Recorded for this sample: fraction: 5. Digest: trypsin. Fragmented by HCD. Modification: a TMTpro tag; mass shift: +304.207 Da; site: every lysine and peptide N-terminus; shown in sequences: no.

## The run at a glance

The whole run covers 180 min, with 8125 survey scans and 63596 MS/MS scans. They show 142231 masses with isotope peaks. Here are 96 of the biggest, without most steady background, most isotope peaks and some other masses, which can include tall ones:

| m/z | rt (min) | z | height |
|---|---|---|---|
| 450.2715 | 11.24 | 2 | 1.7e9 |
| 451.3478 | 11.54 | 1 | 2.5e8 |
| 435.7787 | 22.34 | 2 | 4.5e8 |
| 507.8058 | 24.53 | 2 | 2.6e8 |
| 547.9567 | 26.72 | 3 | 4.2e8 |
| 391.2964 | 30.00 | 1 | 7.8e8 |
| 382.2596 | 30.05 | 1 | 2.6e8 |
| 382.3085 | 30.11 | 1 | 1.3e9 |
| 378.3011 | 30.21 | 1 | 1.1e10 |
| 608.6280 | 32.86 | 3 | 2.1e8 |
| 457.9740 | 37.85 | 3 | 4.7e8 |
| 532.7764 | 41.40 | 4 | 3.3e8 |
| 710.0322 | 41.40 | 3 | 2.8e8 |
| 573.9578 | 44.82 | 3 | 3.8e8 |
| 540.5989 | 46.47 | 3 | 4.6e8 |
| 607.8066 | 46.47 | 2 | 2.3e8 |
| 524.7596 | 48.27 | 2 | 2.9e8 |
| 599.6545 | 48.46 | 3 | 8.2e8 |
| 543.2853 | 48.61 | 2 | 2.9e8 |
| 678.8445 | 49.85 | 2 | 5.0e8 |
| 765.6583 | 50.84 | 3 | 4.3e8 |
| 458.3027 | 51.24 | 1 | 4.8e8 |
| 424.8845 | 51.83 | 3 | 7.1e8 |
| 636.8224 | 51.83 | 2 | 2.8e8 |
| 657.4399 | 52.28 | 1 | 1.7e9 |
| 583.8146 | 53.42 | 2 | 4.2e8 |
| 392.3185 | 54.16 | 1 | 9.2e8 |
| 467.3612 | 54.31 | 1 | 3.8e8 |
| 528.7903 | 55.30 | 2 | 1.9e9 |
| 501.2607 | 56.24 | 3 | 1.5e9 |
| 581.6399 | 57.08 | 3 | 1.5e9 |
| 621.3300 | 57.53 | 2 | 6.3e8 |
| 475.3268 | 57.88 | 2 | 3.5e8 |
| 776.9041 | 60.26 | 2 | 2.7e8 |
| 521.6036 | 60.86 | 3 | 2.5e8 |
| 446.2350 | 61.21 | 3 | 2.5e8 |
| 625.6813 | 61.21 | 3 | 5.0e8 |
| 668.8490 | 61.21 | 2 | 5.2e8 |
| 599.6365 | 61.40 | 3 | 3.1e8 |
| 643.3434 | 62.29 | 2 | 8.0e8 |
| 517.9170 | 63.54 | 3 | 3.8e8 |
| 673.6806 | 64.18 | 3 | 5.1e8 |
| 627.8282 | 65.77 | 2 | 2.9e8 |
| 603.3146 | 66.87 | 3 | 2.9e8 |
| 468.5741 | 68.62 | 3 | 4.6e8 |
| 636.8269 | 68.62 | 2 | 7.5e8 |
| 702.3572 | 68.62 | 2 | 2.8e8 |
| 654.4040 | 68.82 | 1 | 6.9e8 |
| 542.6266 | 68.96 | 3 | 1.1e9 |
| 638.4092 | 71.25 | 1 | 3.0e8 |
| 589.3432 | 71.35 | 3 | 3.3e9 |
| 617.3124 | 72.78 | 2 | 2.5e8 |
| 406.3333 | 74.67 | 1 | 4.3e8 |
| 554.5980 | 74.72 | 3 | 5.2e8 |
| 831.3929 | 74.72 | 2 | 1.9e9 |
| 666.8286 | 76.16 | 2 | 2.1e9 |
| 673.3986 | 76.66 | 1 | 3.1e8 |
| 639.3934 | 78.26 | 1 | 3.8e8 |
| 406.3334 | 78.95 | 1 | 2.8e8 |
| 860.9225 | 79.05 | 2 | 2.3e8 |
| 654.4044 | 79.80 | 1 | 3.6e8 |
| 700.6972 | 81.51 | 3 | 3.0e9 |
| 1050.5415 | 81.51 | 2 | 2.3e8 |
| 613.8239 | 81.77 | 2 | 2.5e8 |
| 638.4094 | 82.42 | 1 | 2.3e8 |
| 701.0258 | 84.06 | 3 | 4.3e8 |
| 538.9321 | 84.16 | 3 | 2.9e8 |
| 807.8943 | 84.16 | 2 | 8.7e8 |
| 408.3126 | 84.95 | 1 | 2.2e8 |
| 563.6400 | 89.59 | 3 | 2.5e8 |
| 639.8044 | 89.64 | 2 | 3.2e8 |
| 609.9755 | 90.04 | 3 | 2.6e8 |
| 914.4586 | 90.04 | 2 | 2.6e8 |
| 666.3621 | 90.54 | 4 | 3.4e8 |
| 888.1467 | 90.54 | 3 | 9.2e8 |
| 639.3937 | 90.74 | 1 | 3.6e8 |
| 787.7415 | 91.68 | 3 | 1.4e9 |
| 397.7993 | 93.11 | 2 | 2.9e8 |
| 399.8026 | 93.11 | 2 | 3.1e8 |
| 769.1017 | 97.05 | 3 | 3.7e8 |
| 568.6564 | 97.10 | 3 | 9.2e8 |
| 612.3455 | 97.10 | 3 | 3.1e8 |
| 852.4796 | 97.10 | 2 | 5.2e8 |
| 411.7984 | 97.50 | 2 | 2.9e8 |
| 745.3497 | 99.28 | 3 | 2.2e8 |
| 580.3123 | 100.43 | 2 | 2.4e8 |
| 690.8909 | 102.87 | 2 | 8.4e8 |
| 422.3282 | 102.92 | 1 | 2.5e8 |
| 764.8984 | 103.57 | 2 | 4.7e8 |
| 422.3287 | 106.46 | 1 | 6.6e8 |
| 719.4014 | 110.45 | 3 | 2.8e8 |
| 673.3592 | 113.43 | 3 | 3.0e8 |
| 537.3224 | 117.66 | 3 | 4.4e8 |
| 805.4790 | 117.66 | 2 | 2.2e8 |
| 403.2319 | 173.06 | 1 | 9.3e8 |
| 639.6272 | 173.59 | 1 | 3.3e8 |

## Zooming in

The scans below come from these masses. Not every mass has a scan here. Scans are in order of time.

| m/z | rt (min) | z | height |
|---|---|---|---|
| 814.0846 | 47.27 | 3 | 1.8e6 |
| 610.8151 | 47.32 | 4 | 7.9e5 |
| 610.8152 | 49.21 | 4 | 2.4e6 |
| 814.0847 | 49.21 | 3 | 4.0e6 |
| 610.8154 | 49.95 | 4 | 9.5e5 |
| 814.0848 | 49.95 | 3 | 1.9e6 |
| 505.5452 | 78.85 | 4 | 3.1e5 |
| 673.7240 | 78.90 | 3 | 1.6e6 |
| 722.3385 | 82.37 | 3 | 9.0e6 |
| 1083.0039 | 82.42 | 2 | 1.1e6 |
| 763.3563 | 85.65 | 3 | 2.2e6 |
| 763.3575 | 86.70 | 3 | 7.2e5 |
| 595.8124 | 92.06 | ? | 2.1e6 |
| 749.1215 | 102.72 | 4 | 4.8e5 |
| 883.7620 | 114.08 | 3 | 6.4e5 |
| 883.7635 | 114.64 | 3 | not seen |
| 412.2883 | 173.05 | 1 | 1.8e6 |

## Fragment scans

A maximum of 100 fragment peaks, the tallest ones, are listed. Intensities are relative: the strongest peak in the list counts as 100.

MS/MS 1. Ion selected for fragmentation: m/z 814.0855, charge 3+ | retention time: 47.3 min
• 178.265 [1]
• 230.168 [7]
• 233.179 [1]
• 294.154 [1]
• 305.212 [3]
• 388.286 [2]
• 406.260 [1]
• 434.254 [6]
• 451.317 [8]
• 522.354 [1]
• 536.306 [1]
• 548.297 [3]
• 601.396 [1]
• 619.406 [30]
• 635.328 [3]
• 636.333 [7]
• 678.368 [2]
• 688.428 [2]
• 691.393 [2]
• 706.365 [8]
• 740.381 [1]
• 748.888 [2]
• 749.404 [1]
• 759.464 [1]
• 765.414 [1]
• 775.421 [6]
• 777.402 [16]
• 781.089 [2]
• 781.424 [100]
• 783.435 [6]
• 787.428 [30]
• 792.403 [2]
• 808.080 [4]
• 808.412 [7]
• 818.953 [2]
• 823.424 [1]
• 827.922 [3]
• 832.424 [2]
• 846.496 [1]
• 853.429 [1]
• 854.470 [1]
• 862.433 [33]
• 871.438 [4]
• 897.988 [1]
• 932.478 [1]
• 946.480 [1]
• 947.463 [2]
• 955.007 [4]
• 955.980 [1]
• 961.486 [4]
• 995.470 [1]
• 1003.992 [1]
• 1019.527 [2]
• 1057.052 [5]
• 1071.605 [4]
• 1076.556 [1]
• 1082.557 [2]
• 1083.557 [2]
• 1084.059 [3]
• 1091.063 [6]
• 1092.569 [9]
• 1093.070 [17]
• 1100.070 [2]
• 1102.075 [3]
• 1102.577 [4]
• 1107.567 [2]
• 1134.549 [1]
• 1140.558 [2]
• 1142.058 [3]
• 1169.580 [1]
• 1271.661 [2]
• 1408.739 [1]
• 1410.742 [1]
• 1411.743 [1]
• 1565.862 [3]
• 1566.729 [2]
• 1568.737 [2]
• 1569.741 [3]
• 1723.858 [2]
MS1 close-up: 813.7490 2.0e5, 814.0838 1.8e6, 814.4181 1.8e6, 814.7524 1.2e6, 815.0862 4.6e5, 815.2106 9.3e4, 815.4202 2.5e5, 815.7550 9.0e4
Peptide candidates:
1. ENSAAPSPGRPQSAS[Phospho]PAK 99%
Matched peaks: cleaved tag at 305.212 | a1 at 406.260 | b1 at 434.254 | y1 at 451.317 | y2 at 522.354 | y8-H3PO4++ at 536.306 | b2 at 548.297 | y3-H2O at 601.396 | y3 at 619.406 | b3 at 635.328 | b10++ at 636.333 | a4 at 678.368 | y4-H3PO4 at 688.428 | y11-H3PO4++ at 691.393 | b4 at 706.365 | y11++ at 740.381 | b12++ at 748.888 | a5 at 749.404 | y5-H3PO4 at 759.464 | b5 at 777.402 | parent-H3PO4+++ at 781.424 | y13-H3PO4++ at 783.435 | b13++ at 792.403 | parent-H2O+++ at 808.080 | parent-NH3+++ at 808.412 | y14-H3PO4++ at 818.953 | y13-H2O++ at 823.424 | b14++ at 827.922 | y13++ at 832.424 | y6-H3PO4 at 846.496 | y15-H3PO4++ at 854.470 | b15-H3PO4++ at 862.433 | y16-H3PO4++ at 897.988 | b17-H3PO4++ at 946.480 | y17-H3PO4++ at 955.007 | b7 at 961.486 | b17++ at 995.470 | y17++ at 1003.992 | y8-H3PO4 at 1071.605 | y8 at 1169.580 | b10 at 1271.661 | y13-H3PO4 at 1565.862 | b15-H3PO4 at 1723.858

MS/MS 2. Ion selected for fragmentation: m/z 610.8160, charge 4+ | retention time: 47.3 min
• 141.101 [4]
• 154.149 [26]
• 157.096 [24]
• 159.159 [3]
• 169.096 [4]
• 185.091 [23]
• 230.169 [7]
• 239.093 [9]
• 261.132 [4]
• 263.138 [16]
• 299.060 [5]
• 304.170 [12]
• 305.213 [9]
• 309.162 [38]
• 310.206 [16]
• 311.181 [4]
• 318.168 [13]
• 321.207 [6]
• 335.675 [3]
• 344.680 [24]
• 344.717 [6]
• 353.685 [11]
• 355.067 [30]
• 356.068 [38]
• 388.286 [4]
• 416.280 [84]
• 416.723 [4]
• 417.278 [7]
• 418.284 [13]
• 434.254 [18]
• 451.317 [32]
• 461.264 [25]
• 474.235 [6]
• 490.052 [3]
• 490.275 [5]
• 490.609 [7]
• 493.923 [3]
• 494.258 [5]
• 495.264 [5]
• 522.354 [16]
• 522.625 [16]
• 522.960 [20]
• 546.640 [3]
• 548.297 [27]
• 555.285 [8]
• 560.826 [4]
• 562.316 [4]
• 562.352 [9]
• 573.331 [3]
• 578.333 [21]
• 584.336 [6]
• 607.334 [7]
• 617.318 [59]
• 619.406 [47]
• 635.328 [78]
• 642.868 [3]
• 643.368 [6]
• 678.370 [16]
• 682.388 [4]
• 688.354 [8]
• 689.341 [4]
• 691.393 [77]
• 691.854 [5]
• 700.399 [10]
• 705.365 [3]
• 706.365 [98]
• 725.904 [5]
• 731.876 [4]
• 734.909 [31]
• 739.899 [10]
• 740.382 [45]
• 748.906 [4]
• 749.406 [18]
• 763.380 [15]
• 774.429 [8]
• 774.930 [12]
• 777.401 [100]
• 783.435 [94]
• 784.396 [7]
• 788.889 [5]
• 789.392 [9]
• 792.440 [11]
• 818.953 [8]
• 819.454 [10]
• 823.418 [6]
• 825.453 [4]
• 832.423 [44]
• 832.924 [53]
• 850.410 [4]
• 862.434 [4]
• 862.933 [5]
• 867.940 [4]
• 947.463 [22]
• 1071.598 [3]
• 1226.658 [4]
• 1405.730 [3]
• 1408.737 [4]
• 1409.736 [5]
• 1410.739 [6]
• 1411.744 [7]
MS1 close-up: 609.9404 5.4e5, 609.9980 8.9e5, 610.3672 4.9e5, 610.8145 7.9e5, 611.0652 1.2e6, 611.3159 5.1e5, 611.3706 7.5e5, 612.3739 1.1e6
Same neutral mass as scan 1, in a different charge state and at about the same time. The peaks in common include scan 1's b3, b4, b5, y1, y2, y3, y11++ and y13++.
Peptide candidates:
1. ENSAAPSPGRPQSAS[Phospho]PAK 90%
2. ENSAAPSPGRPQS[Phospho]ASPAK 5%
The doubt is over which residue is modified.
Matched peaks, assuming the first: AP-CO internal at 141.101 | PS-CO internal at 157.096 | AP internal at 169.096 | PS internal at 185.091 | cleaved tag at 305.213 | y3++ at 310.206 | PGR internal at 311.181 | y4-H3PO4++ at 344.717 | b1 at 434.254 | y1 at 451.317 | y11+++ at 493.923 | y11+++ isotope at 494.258 | PSPGR internal at 495.264 | y2 at 522.354 | b2 at 548.297 | y13+++ at 555.285 | a3 at 607.334 | b3-H2O at 617.318 | y3 at 619.406 | b3 at 635.328 | y10-H3PO4++ at 642.868 | a4 at 678.370 | b4-H2O at 688.354 | b4-NH3 at 689.341 | y11-H3PO4++ at 691.393 | y10++ at 691.854 | b4 at 706.365 | y12-H3PO4++ at 734.909 | y11++ at 740.382 | a5 at 749.406 | b5 at 777.401 | y13-H3PO4++ at 783.435 | y14-H3PO4++ at 818.953 | y14-H3PO4++ isotope at 819.454 | y13-H2O++ at 823.418 | y13++ at 832.423 | y13++ isotope at 832.924 | b15-H3PO4++ at 862.434 | b15-H3PO4++ isotope at 862.933 | y14++ at 867.940 | y8-H3PO4 at 1071.598

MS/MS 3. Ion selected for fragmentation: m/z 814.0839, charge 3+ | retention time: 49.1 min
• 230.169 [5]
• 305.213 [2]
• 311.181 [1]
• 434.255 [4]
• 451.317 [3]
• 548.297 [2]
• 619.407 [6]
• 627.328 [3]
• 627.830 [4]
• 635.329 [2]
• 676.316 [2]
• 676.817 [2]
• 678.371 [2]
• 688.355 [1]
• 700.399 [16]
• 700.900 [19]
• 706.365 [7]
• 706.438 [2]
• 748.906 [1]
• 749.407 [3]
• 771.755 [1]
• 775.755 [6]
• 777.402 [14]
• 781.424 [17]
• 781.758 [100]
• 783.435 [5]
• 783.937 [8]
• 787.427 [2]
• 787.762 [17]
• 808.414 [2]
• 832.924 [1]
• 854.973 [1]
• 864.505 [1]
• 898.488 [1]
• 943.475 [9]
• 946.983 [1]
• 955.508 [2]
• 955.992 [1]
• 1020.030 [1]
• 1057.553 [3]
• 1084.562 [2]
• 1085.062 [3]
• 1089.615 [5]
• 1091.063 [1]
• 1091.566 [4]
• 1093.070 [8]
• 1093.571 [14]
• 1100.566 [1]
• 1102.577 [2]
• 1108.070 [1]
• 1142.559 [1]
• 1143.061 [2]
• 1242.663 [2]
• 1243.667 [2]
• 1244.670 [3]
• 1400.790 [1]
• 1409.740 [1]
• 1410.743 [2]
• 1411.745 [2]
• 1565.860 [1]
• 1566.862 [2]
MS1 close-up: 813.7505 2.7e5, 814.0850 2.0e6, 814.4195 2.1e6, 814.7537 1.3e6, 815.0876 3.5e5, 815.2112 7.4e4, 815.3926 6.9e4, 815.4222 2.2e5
The same precursor as scan 1, but 2 min later. A modification may sit on another residue here, which would move the fragments between the two sites. Recurring here: that scan's b1, b2, b3, b4, b5, y1 and y3.
Peptide candidates:
1. ENSAAPS[Phospho]PGRPQSASPAK 99%
Matched peaks: cleaved tag at 305.213 | PGR internal at 311.181 | b1 at 434.255 | y1 at 451.317 | b2 at 548.297 | y3 at 619.407 | b10-H3PO4++ at 627.328 | b10-H3PO4++ isotope at 627.830 | b3 at 635.329 | b10++ at 676.316 | b10++ isotope at 676.817 | a4 at 678.371 | b4-H2O at 688.355 | y11++ at 700.399 | y11++ isotope at 700.900 | b4 at 706.365 | y4 at 706.438 | a5 at 749.407 | b5 at 777.402 | parent-H3PO4+++ at 781.424 | y13-H3PO4++ at 783.435 | y13-H3PO4++ isotope at 783.937 | parent-NH3+++ at 808.414 | y6 at 864.505 | b7-H3PO4 at 943.475 | y16++ at 946.983 | y8 at 1089.615 | y13-H3PO4 at 1565.860 | y13-H3PO4 isotope at 1566.862

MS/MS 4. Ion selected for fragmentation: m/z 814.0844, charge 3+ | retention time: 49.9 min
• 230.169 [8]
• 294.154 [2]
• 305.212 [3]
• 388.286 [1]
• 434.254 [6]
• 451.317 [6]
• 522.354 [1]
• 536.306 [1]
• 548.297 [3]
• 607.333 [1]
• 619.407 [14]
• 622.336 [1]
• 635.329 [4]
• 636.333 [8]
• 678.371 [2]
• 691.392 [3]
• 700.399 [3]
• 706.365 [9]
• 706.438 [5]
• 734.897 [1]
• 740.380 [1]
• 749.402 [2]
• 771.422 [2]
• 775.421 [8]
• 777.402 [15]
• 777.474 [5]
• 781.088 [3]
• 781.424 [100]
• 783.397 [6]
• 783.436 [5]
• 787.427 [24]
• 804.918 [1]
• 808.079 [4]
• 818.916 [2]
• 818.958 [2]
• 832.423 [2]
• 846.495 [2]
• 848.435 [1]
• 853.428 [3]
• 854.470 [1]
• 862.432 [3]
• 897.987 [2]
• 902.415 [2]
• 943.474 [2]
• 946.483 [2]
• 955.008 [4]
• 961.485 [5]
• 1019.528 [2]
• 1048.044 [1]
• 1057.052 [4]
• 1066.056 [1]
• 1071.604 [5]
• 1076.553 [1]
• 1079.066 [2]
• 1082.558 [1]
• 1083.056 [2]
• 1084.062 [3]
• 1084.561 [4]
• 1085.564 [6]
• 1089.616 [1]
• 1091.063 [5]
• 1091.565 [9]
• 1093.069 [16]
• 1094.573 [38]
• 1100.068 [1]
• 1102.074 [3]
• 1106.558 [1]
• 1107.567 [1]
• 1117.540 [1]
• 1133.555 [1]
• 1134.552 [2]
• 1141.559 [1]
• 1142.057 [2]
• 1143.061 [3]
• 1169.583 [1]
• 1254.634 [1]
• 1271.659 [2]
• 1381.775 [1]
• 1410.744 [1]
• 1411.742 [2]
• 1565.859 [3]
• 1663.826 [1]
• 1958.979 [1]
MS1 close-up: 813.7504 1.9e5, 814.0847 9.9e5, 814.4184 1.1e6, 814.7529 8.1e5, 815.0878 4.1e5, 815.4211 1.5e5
The same precursor as scan 3. A modification may sit on another residue here, which would move the fragments between the two sites. Recurring here: that scan's b1, b2, b3, b4, b5, y1, y3 and y4.
Peptide candidates:
1. ENSAAPSPGRPQS[Phospho]ASPAK 98%
Matched peaks: cleaved tag at 305.212 | b1 at 434.254 | y1 at 451.317 | y2 at 522.354 | y8-H3PO4++ at 536.306 | b2 at 548.297 | a3 at 607.333 | y3 at 619.407 | b3 at 635.329 | b10++ at 636.333 | a4 at 678.371 | y11-H3PO4++ at 691.392 | b4 at 706.365 | y4 at 706.438 | y11++ at 740.380 | a5 at 749.402 | b5 at 777.402 | y5 at 777.474 | parent-H3PO4+++ at 781.424 | b13-H3PO4++ at 783.397 | y13-H3PO4++ at 783.436 | parent-H2O+++ at 808.079 | b14-H3PO4++ at 818.916 | y14-H3PO4++ at 818.958 | y13++ at 832.423 | y6-H3PO4 at 846.495 | y15-H3PO4++ at 854.470 | b15-H3PO4++ at 862.432 | y16-H3PO4++ at 897.987 | b15-H2O++ at 902.415 | b7-H2O at 943.474 | b17-H3PO4++ at 946.483 | y17-H3PO4++ at 955.008 | b7 at 961.485 | y8-H3PO4 at 1071.604 | y8 at 1169.583 | b10-NH3 at 1254.634 | b10 at 1271.659 | y11-H3PO4 at 1381.775 | y13-H3PO4 at 1565.859 | y13 at 1663.826

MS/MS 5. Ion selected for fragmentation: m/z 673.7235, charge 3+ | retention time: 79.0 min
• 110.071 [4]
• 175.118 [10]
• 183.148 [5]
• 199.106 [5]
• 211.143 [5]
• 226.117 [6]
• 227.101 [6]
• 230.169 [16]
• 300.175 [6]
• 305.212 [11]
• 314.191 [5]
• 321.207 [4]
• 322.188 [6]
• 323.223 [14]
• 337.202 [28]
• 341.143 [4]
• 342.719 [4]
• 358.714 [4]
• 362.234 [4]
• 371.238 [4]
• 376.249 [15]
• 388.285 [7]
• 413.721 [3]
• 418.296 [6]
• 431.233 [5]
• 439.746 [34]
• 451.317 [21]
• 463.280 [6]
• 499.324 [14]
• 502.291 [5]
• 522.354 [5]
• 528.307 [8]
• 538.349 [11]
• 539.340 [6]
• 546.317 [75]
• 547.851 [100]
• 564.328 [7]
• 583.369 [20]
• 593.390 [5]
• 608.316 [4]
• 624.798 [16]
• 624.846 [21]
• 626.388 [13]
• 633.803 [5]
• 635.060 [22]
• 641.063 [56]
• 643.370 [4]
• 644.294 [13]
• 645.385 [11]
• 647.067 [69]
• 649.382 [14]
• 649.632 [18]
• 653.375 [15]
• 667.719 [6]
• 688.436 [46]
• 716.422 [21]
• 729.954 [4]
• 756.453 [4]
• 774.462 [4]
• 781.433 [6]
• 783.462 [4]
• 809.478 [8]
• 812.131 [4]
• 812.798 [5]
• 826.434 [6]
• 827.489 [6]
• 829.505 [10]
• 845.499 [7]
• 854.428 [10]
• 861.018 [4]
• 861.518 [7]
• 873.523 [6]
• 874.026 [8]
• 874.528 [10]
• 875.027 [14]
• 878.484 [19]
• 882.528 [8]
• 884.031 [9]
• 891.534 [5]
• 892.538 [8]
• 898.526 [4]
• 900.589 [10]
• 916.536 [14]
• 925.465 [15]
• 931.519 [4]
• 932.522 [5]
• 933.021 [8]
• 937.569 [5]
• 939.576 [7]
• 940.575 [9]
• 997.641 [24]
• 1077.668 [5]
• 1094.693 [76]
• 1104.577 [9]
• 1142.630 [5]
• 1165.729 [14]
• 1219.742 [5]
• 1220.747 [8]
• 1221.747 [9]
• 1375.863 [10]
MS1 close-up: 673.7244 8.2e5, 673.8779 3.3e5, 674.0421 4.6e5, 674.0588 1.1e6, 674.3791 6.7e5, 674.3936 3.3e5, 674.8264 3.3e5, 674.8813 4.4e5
Peptide candidates:
1. GTT[Phospho]PLAPPPKPVR 99%
Matched peaks: y1 at 175.118 | PL-CO internal at 183.148 | PL internal at 211.143 | cleaved tag at 305.212 | b1 at 362.234 | y3 at 371.238 | b2 at 463.280 | y6++ at 499.324 | y7-NH3++ at 539.340 | b3-H3PO4 at 546.317 | y7++ at 547.851 | y8++ at 583.369 | parent-H3PO4+++ at 641.063 | b4-H3PO4 at 643.370 | b3 at 644.294 | parent-H2O+++ at 667.719 | y10++ at 688.436 | y11-H3PO4++ at 729.954 | b5-H3PO4 at 756.453 | a5 at 826.434 | b6-H3PO4 at 827.489 | b5 at 854.428 | y5 at 900.589 | b6 at 925.465 | y6 at 997.641 | y7-NH3 at 1077.668 | y7 at 1094.693 | y8 at 1165.729 | y10 at 1375.863

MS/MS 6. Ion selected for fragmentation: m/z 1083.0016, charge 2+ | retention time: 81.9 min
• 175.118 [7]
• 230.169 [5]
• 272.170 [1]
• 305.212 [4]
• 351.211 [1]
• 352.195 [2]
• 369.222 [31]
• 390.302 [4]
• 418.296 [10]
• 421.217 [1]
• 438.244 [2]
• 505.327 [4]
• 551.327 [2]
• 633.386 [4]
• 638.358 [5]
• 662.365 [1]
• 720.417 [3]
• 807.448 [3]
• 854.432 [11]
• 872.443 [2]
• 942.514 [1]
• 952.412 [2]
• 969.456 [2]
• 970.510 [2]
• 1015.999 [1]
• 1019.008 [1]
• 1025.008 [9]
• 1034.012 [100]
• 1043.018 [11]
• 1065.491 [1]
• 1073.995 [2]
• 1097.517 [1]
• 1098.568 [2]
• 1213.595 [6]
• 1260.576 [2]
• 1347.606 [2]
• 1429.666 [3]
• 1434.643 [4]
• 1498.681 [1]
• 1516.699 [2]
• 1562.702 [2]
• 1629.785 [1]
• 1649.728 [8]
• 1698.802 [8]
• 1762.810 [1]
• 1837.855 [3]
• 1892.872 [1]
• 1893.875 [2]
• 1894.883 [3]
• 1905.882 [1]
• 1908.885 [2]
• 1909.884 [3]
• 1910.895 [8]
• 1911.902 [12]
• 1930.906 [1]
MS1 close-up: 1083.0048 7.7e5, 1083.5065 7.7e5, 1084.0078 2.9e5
Peptide candidates:
1. LSQSSYQDSESLS[Phospho]PPR 99%
Matched peaks: y1 at 175.118 | y2 at 272.170 | cleaved tag at 305.212 | y3-H2O at 351.211 | y3-NH3 at 352.195 | y3 at 369.222 | a1 at 390.302 | b1 at 418.296 | y4-H3PO4 at 438.244 | b2 at 505.327 | y5-H3PO4 at 551.327 | b3 at 633.386 | y6-H3PO4 at 638.358 | b4 at 720.417 | b5 at 807.448 | y8-H3PO4 at 854.432 | a6 at 942.514 | y8 at 952.412 | y9-H3PO4 at 969.456 | b6 at 970.510 | parent-H3PO4++ at 1034.012 | parent-H2O++ at 1073.995 | y10-H3PO4 at 1097.517 | b7 at 1098.568 | b8 at 1213.595 | y11-H3PO4 at 1260.576 | y12-H3PO4 at 1347.606 | b10 at 1429.666 | y13-H3PO4 at 1434.643 | b11-H2O at 1498.681 | b11 at 1516.699 | y14-H3PO4 at 1562.702 | b12 at 1629.785 | y15-H3PO4 at 1649.728 | b13-H3PO4 at 1698.802

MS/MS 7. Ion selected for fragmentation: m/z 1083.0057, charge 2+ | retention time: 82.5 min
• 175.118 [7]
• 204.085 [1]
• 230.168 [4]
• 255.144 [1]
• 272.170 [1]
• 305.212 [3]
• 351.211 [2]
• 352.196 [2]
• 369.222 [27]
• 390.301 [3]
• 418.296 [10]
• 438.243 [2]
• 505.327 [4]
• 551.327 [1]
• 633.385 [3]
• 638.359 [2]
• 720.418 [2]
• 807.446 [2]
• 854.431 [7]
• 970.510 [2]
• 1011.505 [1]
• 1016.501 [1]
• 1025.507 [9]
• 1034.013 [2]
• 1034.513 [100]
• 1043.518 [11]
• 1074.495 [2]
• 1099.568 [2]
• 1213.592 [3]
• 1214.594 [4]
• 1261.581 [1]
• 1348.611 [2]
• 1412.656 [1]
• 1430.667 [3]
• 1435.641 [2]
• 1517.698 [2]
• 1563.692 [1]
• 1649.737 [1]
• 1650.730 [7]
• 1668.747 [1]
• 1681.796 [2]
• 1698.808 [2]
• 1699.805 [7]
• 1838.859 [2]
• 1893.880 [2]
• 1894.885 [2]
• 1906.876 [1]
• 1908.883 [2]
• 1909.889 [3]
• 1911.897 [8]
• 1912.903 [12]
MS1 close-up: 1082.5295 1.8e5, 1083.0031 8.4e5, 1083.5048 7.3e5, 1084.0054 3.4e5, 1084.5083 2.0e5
The same precursor as scan 6. Recurring here: scan 6's b3, b4, b5, b6, b8, y1, y2 and y3.
Peptide candidates:
1. LSQSSYQDSESLS[Phospho]PPR 98%
Matched peaks: y1 at 175.118 | y2-NH3 at 255.144 | y2 at 272.170 | cleaved tag at 305.212 | y3-H2O at 351.211 | y3-NH3 at 352.196 | y3 at 369.222 | a1 at 390.301 | b1 at 418.296 | y4-H3PO4 at 438.243 | b2 at 505.327 | y5-H3PO4 at 551.327 | b3 at 633.385 | y6-H3PO4 at 638.359 | b4 at 720.418 | b5 at 807.446 | y8-H3PO4 at 854.431 | b6 at 970.510 | parent-H3PO4++ at 1034.013 | parent-NH3++ at 1074.495 | b8 at 1213.592 | b8 isotope at 1214.594 | y15-H3PO4 at 1649.737 | b13-H3PO4 at 1698.808

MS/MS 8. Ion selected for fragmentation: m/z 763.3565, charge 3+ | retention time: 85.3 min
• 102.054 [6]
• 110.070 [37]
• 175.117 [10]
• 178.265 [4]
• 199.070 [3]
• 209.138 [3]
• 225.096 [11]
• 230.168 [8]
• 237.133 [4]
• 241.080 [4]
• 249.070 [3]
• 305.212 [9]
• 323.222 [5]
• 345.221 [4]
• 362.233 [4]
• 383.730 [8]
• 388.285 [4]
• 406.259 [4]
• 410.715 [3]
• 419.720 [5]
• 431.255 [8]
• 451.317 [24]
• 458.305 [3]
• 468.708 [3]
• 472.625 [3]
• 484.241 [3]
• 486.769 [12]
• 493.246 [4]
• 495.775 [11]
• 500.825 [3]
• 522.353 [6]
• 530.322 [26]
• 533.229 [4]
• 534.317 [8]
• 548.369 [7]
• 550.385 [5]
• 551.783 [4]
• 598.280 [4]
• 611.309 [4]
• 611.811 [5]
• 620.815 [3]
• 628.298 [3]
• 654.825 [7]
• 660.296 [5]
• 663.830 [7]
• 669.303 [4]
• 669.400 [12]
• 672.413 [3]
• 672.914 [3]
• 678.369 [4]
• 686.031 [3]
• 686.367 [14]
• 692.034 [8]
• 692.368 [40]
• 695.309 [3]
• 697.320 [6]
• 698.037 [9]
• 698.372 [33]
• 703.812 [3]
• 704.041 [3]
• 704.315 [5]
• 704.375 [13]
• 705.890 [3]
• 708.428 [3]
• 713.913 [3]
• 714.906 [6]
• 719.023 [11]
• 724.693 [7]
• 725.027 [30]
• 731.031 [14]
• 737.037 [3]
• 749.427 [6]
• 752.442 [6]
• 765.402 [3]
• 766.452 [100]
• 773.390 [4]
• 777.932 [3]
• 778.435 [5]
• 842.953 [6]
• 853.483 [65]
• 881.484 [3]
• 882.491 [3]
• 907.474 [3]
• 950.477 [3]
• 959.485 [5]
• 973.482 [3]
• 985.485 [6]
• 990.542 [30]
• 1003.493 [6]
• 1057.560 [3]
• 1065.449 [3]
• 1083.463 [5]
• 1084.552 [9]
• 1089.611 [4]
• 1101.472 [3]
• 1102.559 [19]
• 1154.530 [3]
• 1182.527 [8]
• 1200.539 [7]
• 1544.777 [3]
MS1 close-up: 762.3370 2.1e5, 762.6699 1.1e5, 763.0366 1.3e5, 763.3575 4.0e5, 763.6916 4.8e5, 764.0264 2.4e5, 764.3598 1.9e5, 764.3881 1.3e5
Peptide candidates:
1. GS[Phospho]VSSTS[Phospho]EVHSPPNIGLR 45%
2. GS[Phospho]VS[Phospho]STSEVHSPPNIGLR 25%
3. GS[Phospho]VSST[Phospho]SEVHSPPNIGLR 20%
4. GS[Phospho]VSS[Phospho]TSEVHSPPNIGLR 10%
The doubt is over which residue is modified.
Matched peaks, assuming the first: immonium E at 102.054 | immonium H at 110.070 | y1 at 175.117 | VH-CO internal at 209.138 | HS internal at 225.096 | VH internal at 237.133 | cleaved tag at 305.212 | y3 at 345.221 | b1 at 362.233 | y7++ at 383.730 | b2-H3PO4 at 431.255 | y4 at 458.305 | y9-H2O++ at 486.769 | y9++ at 495.775 | b3-H3PO4 at 530.322 | b3 at 628.298 | b10-H3PO4++ at 669.303 | y6 at 669.400 | b4-H2O at 697.320 | y7-NH3 at 749.427 | y7 at 766.452 | y8 at 853.483 | y9 at 990.542 | y10 at 1089.611 | b8-H3PO4 at 1101.472 | b9-H3PO4 at 1200.539

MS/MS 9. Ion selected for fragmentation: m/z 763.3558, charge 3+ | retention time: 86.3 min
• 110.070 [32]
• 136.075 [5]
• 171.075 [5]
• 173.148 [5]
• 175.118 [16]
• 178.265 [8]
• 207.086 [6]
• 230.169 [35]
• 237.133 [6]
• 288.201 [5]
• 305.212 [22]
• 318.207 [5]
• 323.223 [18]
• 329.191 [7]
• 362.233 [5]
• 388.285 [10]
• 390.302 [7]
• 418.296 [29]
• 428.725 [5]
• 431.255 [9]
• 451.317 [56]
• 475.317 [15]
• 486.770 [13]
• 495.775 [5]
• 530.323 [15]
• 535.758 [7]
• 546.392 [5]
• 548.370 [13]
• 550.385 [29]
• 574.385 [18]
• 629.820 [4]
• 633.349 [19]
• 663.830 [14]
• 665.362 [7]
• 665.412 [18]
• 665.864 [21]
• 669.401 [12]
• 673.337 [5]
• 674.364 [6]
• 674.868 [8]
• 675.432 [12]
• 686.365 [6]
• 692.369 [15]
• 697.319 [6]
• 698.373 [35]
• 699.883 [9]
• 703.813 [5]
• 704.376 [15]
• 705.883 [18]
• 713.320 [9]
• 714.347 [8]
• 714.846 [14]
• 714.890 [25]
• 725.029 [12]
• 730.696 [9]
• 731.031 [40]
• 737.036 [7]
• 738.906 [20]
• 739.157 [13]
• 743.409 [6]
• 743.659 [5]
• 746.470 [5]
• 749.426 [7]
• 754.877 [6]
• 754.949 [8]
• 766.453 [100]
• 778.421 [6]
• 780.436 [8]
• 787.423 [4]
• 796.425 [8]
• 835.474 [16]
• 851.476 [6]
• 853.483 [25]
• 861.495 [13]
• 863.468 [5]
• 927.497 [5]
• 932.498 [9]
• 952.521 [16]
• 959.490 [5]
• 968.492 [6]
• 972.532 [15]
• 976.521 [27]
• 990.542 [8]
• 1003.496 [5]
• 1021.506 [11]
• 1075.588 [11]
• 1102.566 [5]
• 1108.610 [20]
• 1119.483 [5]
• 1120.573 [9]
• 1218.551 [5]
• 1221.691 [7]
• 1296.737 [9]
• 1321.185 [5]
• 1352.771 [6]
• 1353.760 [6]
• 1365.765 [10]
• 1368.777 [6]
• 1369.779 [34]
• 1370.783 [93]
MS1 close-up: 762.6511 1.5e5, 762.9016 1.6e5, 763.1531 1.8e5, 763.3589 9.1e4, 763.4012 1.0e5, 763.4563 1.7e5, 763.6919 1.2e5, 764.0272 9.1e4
Peptide candidates:
1. GS[Phospho]VSSTSEVHS[Phospho]PPNIGLR 85%
2. something else 15%
Matched peaks: immonium H at 110.070 | y1 at 175.118 | y2 at 288.201 | cleaved tag at 305.212 | b1 at 362.233 | b2-H3PO4 at 431.255 | y9-H3PO4++ at 486.770 | b3-H3PO4 at 530.323 | y9++ at 535.758 | y6 at 669.401 | b4-H2O at 697.319 | parent-H3PO4+++ at 730.696 | y7-NH3 at 749.426 | y7 at 766.453 | y8-H3PO4 at 835.474 | y9-H3PO4 at 972.532 | b8-H3PO4 at 1021.506 | b8 at 1119.483 | b9-H3PO4 at 1120.573 | b9 at 1218.551

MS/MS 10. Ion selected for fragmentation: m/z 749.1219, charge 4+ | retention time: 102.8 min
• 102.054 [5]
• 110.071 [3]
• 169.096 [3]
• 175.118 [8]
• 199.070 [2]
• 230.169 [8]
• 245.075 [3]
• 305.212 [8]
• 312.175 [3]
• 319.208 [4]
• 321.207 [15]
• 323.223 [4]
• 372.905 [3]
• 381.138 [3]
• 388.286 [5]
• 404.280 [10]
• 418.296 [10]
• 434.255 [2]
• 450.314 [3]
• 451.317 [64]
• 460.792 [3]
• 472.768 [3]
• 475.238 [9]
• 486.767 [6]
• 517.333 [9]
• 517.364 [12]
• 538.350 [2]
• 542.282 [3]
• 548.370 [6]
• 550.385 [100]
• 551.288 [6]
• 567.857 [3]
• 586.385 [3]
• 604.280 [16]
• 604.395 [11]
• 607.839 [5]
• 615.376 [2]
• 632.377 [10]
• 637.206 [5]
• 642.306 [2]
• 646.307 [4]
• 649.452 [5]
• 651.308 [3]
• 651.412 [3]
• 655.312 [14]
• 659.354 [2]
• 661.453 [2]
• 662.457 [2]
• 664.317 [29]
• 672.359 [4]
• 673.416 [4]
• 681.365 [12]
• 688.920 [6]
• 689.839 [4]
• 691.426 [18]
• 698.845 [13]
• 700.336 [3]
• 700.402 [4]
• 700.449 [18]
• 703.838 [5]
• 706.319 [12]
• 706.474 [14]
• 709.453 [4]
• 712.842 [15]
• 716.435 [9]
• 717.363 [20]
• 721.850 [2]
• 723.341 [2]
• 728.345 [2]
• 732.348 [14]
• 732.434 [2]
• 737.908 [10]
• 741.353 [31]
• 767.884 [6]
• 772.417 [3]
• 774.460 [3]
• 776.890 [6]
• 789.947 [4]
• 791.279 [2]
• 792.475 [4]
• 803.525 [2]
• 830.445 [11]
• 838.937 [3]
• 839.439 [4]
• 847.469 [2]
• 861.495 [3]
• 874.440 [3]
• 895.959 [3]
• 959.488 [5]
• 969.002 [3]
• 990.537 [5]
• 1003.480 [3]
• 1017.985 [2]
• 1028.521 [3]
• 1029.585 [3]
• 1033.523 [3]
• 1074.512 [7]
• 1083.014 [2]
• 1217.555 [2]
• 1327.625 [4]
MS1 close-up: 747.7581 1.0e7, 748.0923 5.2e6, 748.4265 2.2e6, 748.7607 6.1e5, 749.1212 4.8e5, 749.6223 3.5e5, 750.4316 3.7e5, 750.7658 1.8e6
Peptide candidates:
1. KNS[Phospho]ITEISDNEDELLEYHR 95%
Matched peaks: immonium E at 102.054 | immonium H at 110.071 | y1 at 175.118 | cleaved tag at 305.212 | y2 at 312.175 | b3-H3PO4++ at 460.792 | y3 at 475.238 | b4-H3PO4++ at 517.333 | b5-H3PO4++ at 567.857 | y4 at 604.280 | b5-H2O++ at 607.839 | b6-H3PO4++ at 632.377 | b6-H2O++ at 672.359 | b6++ at 681.365 | b7-H3PO4++ at 688.920 | y5-NH3 at 700.336 | y5 at 717.363 | b8-H3PO4++ at 732.434 | b7++ at 737.908 | b8-H2O++ at 772.417 | b9-H3PO4++ at 789.947 | y6 at 830.445 | b9++ at 838.937 | b9++ isotope at 839.439 | b10++ at 895.959 | y7 at 959.488 | b12-H3PO4++ at 969.002 | b12++ at 1017.985 | b13-H3PO4++ at 1033.523 | y8 at 1074.512

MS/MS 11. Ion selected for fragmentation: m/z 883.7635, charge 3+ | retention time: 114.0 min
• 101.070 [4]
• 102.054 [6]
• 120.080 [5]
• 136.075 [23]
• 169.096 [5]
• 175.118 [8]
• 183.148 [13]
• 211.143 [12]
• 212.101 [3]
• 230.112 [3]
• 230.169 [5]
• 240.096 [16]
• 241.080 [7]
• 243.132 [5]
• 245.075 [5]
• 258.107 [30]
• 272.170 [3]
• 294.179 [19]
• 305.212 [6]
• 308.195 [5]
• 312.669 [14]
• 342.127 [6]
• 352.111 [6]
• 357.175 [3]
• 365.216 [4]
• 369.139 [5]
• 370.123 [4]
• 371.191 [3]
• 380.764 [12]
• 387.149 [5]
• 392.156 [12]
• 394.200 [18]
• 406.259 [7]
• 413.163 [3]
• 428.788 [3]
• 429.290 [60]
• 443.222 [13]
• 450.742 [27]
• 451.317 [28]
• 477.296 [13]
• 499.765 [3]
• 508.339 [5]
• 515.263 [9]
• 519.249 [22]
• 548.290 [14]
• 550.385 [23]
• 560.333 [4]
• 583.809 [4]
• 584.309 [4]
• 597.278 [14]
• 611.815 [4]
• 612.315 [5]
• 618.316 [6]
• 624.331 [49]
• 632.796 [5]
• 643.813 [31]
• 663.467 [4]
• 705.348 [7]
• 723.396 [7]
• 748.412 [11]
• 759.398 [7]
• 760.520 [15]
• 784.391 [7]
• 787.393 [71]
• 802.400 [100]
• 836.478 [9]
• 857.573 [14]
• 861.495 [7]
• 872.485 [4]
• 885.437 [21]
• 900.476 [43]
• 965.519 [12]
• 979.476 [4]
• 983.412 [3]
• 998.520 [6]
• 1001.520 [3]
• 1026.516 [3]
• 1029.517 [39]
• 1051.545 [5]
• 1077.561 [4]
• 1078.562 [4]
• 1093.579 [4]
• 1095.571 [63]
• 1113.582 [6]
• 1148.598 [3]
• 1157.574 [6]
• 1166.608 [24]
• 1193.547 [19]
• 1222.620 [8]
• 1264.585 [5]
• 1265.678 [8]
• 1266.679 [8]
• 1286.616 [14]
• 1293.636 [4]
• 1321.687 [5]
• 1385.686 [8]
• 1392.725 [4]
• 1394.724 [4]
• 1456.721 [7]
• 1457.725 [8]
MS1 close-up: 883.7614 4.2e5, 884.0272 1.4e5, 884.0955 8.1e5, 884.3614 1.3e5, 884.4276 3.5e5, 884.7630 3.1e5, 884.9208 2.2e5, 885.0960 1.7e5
Peptide candidates:
1. TAM[Oxidation]YLEQEVAPLT[Phospho]PSVGTGER 99%
Matched peaks: immonium Q at 101.070 | immonium E at 102.054 | immonium Y at 136.075 | AP internal at 169.096 | y1 at 175.118 | PL-CO internal at 183.148 | PL internal at 211.143 | EQ-CO internal at 230.112 | EQ-H2O internal at 240.096 | LE internal at 243.132 | EQ internal at 258.107 | cleaved tag at 305.212 | QEV internal at 357.175 | EQE-H2O internal at 369.139 | LEQ internal at 371.191 | EQE internal at 387.149 | PLT[Phospho] internal at 392.156 | b1 at 406.259 | y9-H3PO4++ at 443.222 | b2 at 477.296 | y10-H3PO4++ at 499.765 | y5 at 519.249 | y11-H3PO4++ at 548.290 | b3-CH4SO at 560.333 | y12-H3PO4++ at 583.809 | y12-H3PO4++ isotope at 584.309 | y11++ at 597.278 | y6 at 618.316 | b3 at 624.331 | y12++ at 632.796 | y7 at 705.348 | b4-CH4SO at 723.396 | a4 at 759.398 | y8-H2O at 784.391 | b4 at 787.393 | y8 at 802.400 | b5-CH4SO at 836.478 | a5 at 872.485 | y9-H3PO4 at 885.437 | b5 at 900.476 | b6-CH4SO at 965.519 | y9 at 983.412 | y10-H3PO4 at 998.520 | a6 at 1001.520 | b6 at 1029.517 | b7-CH4SO at 1093.579 | y11-H3PO4 at 1095.571 | b7 at 1157.574 | y12-H3PO4 at 1166.608 | y11 at 1193.547 | b8-CH4SO at 1222.620 | y12 at 1264.585 | y13-H3PO4 at 1265.678 | y13-H3PO4 isotope at 1266.679 | b8 at 1286.616 | b9-CH4SO at 1321.687 | b9 at 1385.686 | b10-CH4SO at 1392.725 | y14-H3PO4 at 1394.724 | b10 at 1456.721 | b10 isotope at 1457.725

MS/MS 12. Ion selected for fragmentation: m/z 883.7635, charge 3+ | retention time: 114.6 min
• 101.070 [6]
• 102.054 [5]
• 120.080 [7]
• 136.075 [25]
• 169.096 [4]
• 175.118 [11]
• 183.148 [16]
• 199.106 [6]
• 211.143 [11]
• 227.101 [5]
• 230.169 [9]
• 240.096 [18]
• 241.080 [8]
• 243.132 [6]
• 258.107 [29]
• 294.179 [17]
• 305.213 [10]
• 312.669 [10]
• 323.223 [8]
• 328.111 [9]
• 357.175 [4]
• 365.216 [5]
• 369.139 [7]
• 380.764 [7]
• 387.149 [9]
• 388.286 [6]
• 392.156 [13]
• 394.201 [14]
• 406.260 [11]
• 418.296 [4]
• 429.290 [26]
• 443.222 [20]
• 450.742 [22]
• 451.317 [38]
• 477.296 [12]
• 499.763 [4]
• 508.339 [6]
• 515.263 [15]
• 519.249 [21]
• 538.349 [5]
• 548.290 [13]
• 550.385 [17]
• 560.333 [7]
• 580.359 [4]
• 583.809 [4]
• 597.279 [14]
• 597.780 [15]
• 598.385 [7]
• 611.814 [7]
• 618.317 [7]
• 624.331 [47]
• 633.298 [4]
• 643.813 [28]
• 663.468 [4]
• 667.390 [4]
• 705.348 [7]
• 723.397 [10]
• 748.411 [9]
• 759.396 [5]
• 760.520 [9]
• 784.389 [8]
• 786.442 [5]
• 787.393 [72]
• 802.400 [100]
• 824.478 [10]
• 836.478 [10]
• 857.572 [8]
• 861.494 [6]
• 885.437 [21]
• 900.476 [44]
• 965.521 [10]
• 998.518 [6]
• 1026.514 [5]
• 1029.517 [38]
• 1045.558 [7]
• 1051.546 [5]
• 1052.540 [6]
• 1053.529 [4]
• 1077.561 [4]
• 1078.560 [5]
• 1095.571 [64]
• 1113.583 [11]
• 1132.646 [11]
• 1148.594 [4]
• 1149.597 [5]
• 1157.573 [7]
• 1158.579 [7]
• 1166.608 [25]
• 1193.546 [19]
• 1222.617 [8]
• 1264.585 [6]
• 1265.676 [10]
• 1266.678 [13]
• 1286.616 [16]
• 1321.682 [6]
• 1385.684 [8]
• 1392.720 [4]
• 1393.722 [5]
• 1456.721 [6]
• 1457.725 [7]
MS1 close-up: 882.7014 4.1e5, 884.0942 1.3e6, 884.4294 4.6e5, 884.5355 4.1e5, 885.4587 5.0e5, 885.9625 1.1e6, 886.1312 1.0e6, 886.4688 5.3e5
Same precursor as scan 11. Recurring here: that scan's y1, y5, y6, y7, y8, y11, y11++ and y12.
Peptide candidates:
1. TAM[Oxidation]YLEQEVAPLT[Phospho]PSVGTGER 99%
Matched peaks: immonium Q at 101.070 | immonium E at 102.054 | immonium Y at 136.075 | AP internal at 169.096 | y1 at 175.118 | PL-CO internal at 183.148 | PL internal at 211.143 | EQ-H2O internal at 240.096 | LE internal at 243.132 | EQ internal at 258.107 | cleaved tag at 305.213 | QEV internal at 357.175 | EQE-H2O internal at 369.139 | EQE internal at 387.149 | PLT[Phospho] internal at 392.156 | b1 at 406.260 | y9-H3PO4++ at 443.222 | b2 at 477.296 | y10-H3PO4++ at 499.763 | y5 at 519.249 | y11-H3PO4++ at 548.290 | b3-CH4SO at 560.333 | y12-H3PO4++ at 583.809 | y11++ at 597.279 | y11++ isotope at 597.780 | y6 at 618.317 | b3 at 624.331 | y7 at 705.348 | b4-CH4SO at 723.397 | a4 at 759.396 | y8-H2O at 784.389 | b4 at 787.393 | y8 at 802.400 | b5-CH4SO at 836.478 | y9-H3PO4 at 885.437 | b5 at 900.476 | b6-CH4SO at 965.521 | y10-H3PO4 at 998.518 | b6 at 1029.517 | y11-H3PO4 at 1095.571 | b7 at 1157.573 | b7 isotope at 1158.579 | y12-H3PO4 at 1166.608 | y11 at 1193.546 | b8-CH4SO at 1222.617 | y12 at 1264.585 | y13-H3PO4 at 1265.676 | y13-H3PO4 isotope at 1266.678 | b8 at 1286.616 | b9-CH4SO at 1321.682 | b9 at 1385.684 | b10-CH4SO at 1392.720 | b10-CH4SO isotope at 1393.722 | b10 at 1456.721 | b10 isotope at 1457.725

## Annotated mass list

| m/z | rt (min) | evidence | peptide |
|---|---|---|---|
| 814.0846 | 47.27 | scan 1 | ENSAAPSPGRPQSAS[Phospho]PAK |
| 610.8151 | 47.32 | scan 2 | ENSAAPSPGRPQSAS[Phospho]PAK (site uncertain) |
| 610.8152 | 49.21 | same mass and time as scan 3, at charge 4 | ENSAAPS[Phospho]PGRPQSASPAK |
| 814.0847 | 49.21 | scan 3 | ENSAAPS[Phospho]PGRPQSASPAK |
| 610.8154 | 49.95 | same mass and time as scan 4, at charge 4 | ENSAAPSPGRPQS[Phospho]ASPAK |
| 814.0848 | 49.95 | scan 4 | ENSAAPSPGRPQS[Phospho]ASPAK |
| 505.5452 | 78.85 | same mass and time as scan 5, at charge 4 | GTT[Phospho]PLAPPPKPVR |
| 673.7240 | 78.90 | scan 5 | GTT[Phospho]PLAPPPKPVR |
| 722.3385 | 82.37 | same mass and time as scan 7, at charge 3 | LSQSSYQDSESLS[Phospho]PPR |
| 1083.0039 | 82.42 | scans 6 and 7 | LSQSSYQDSESLS[Phospho]PPR |
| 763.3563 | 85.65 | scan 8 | GS[Phospho]VSSTS[Phospho]EVHSPPNIGLR (site uncertain) |
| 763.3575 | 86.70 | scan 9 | GS[Phospho]VSSTSEVHS[Phospho]PPNIGLR |
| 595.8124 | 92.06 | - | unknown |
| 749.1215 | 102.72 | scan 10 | KNS[Phospho]ITEISDNEDELLEYHR |
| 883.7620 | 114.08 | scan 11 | TAM[Oxidation]YLEQEVAPLT[Phospho]PSVGTGER |
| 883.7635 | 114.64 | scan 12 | TAM[Oxidation]YLEQEVAPLT[Phospho]PSVGTGER |
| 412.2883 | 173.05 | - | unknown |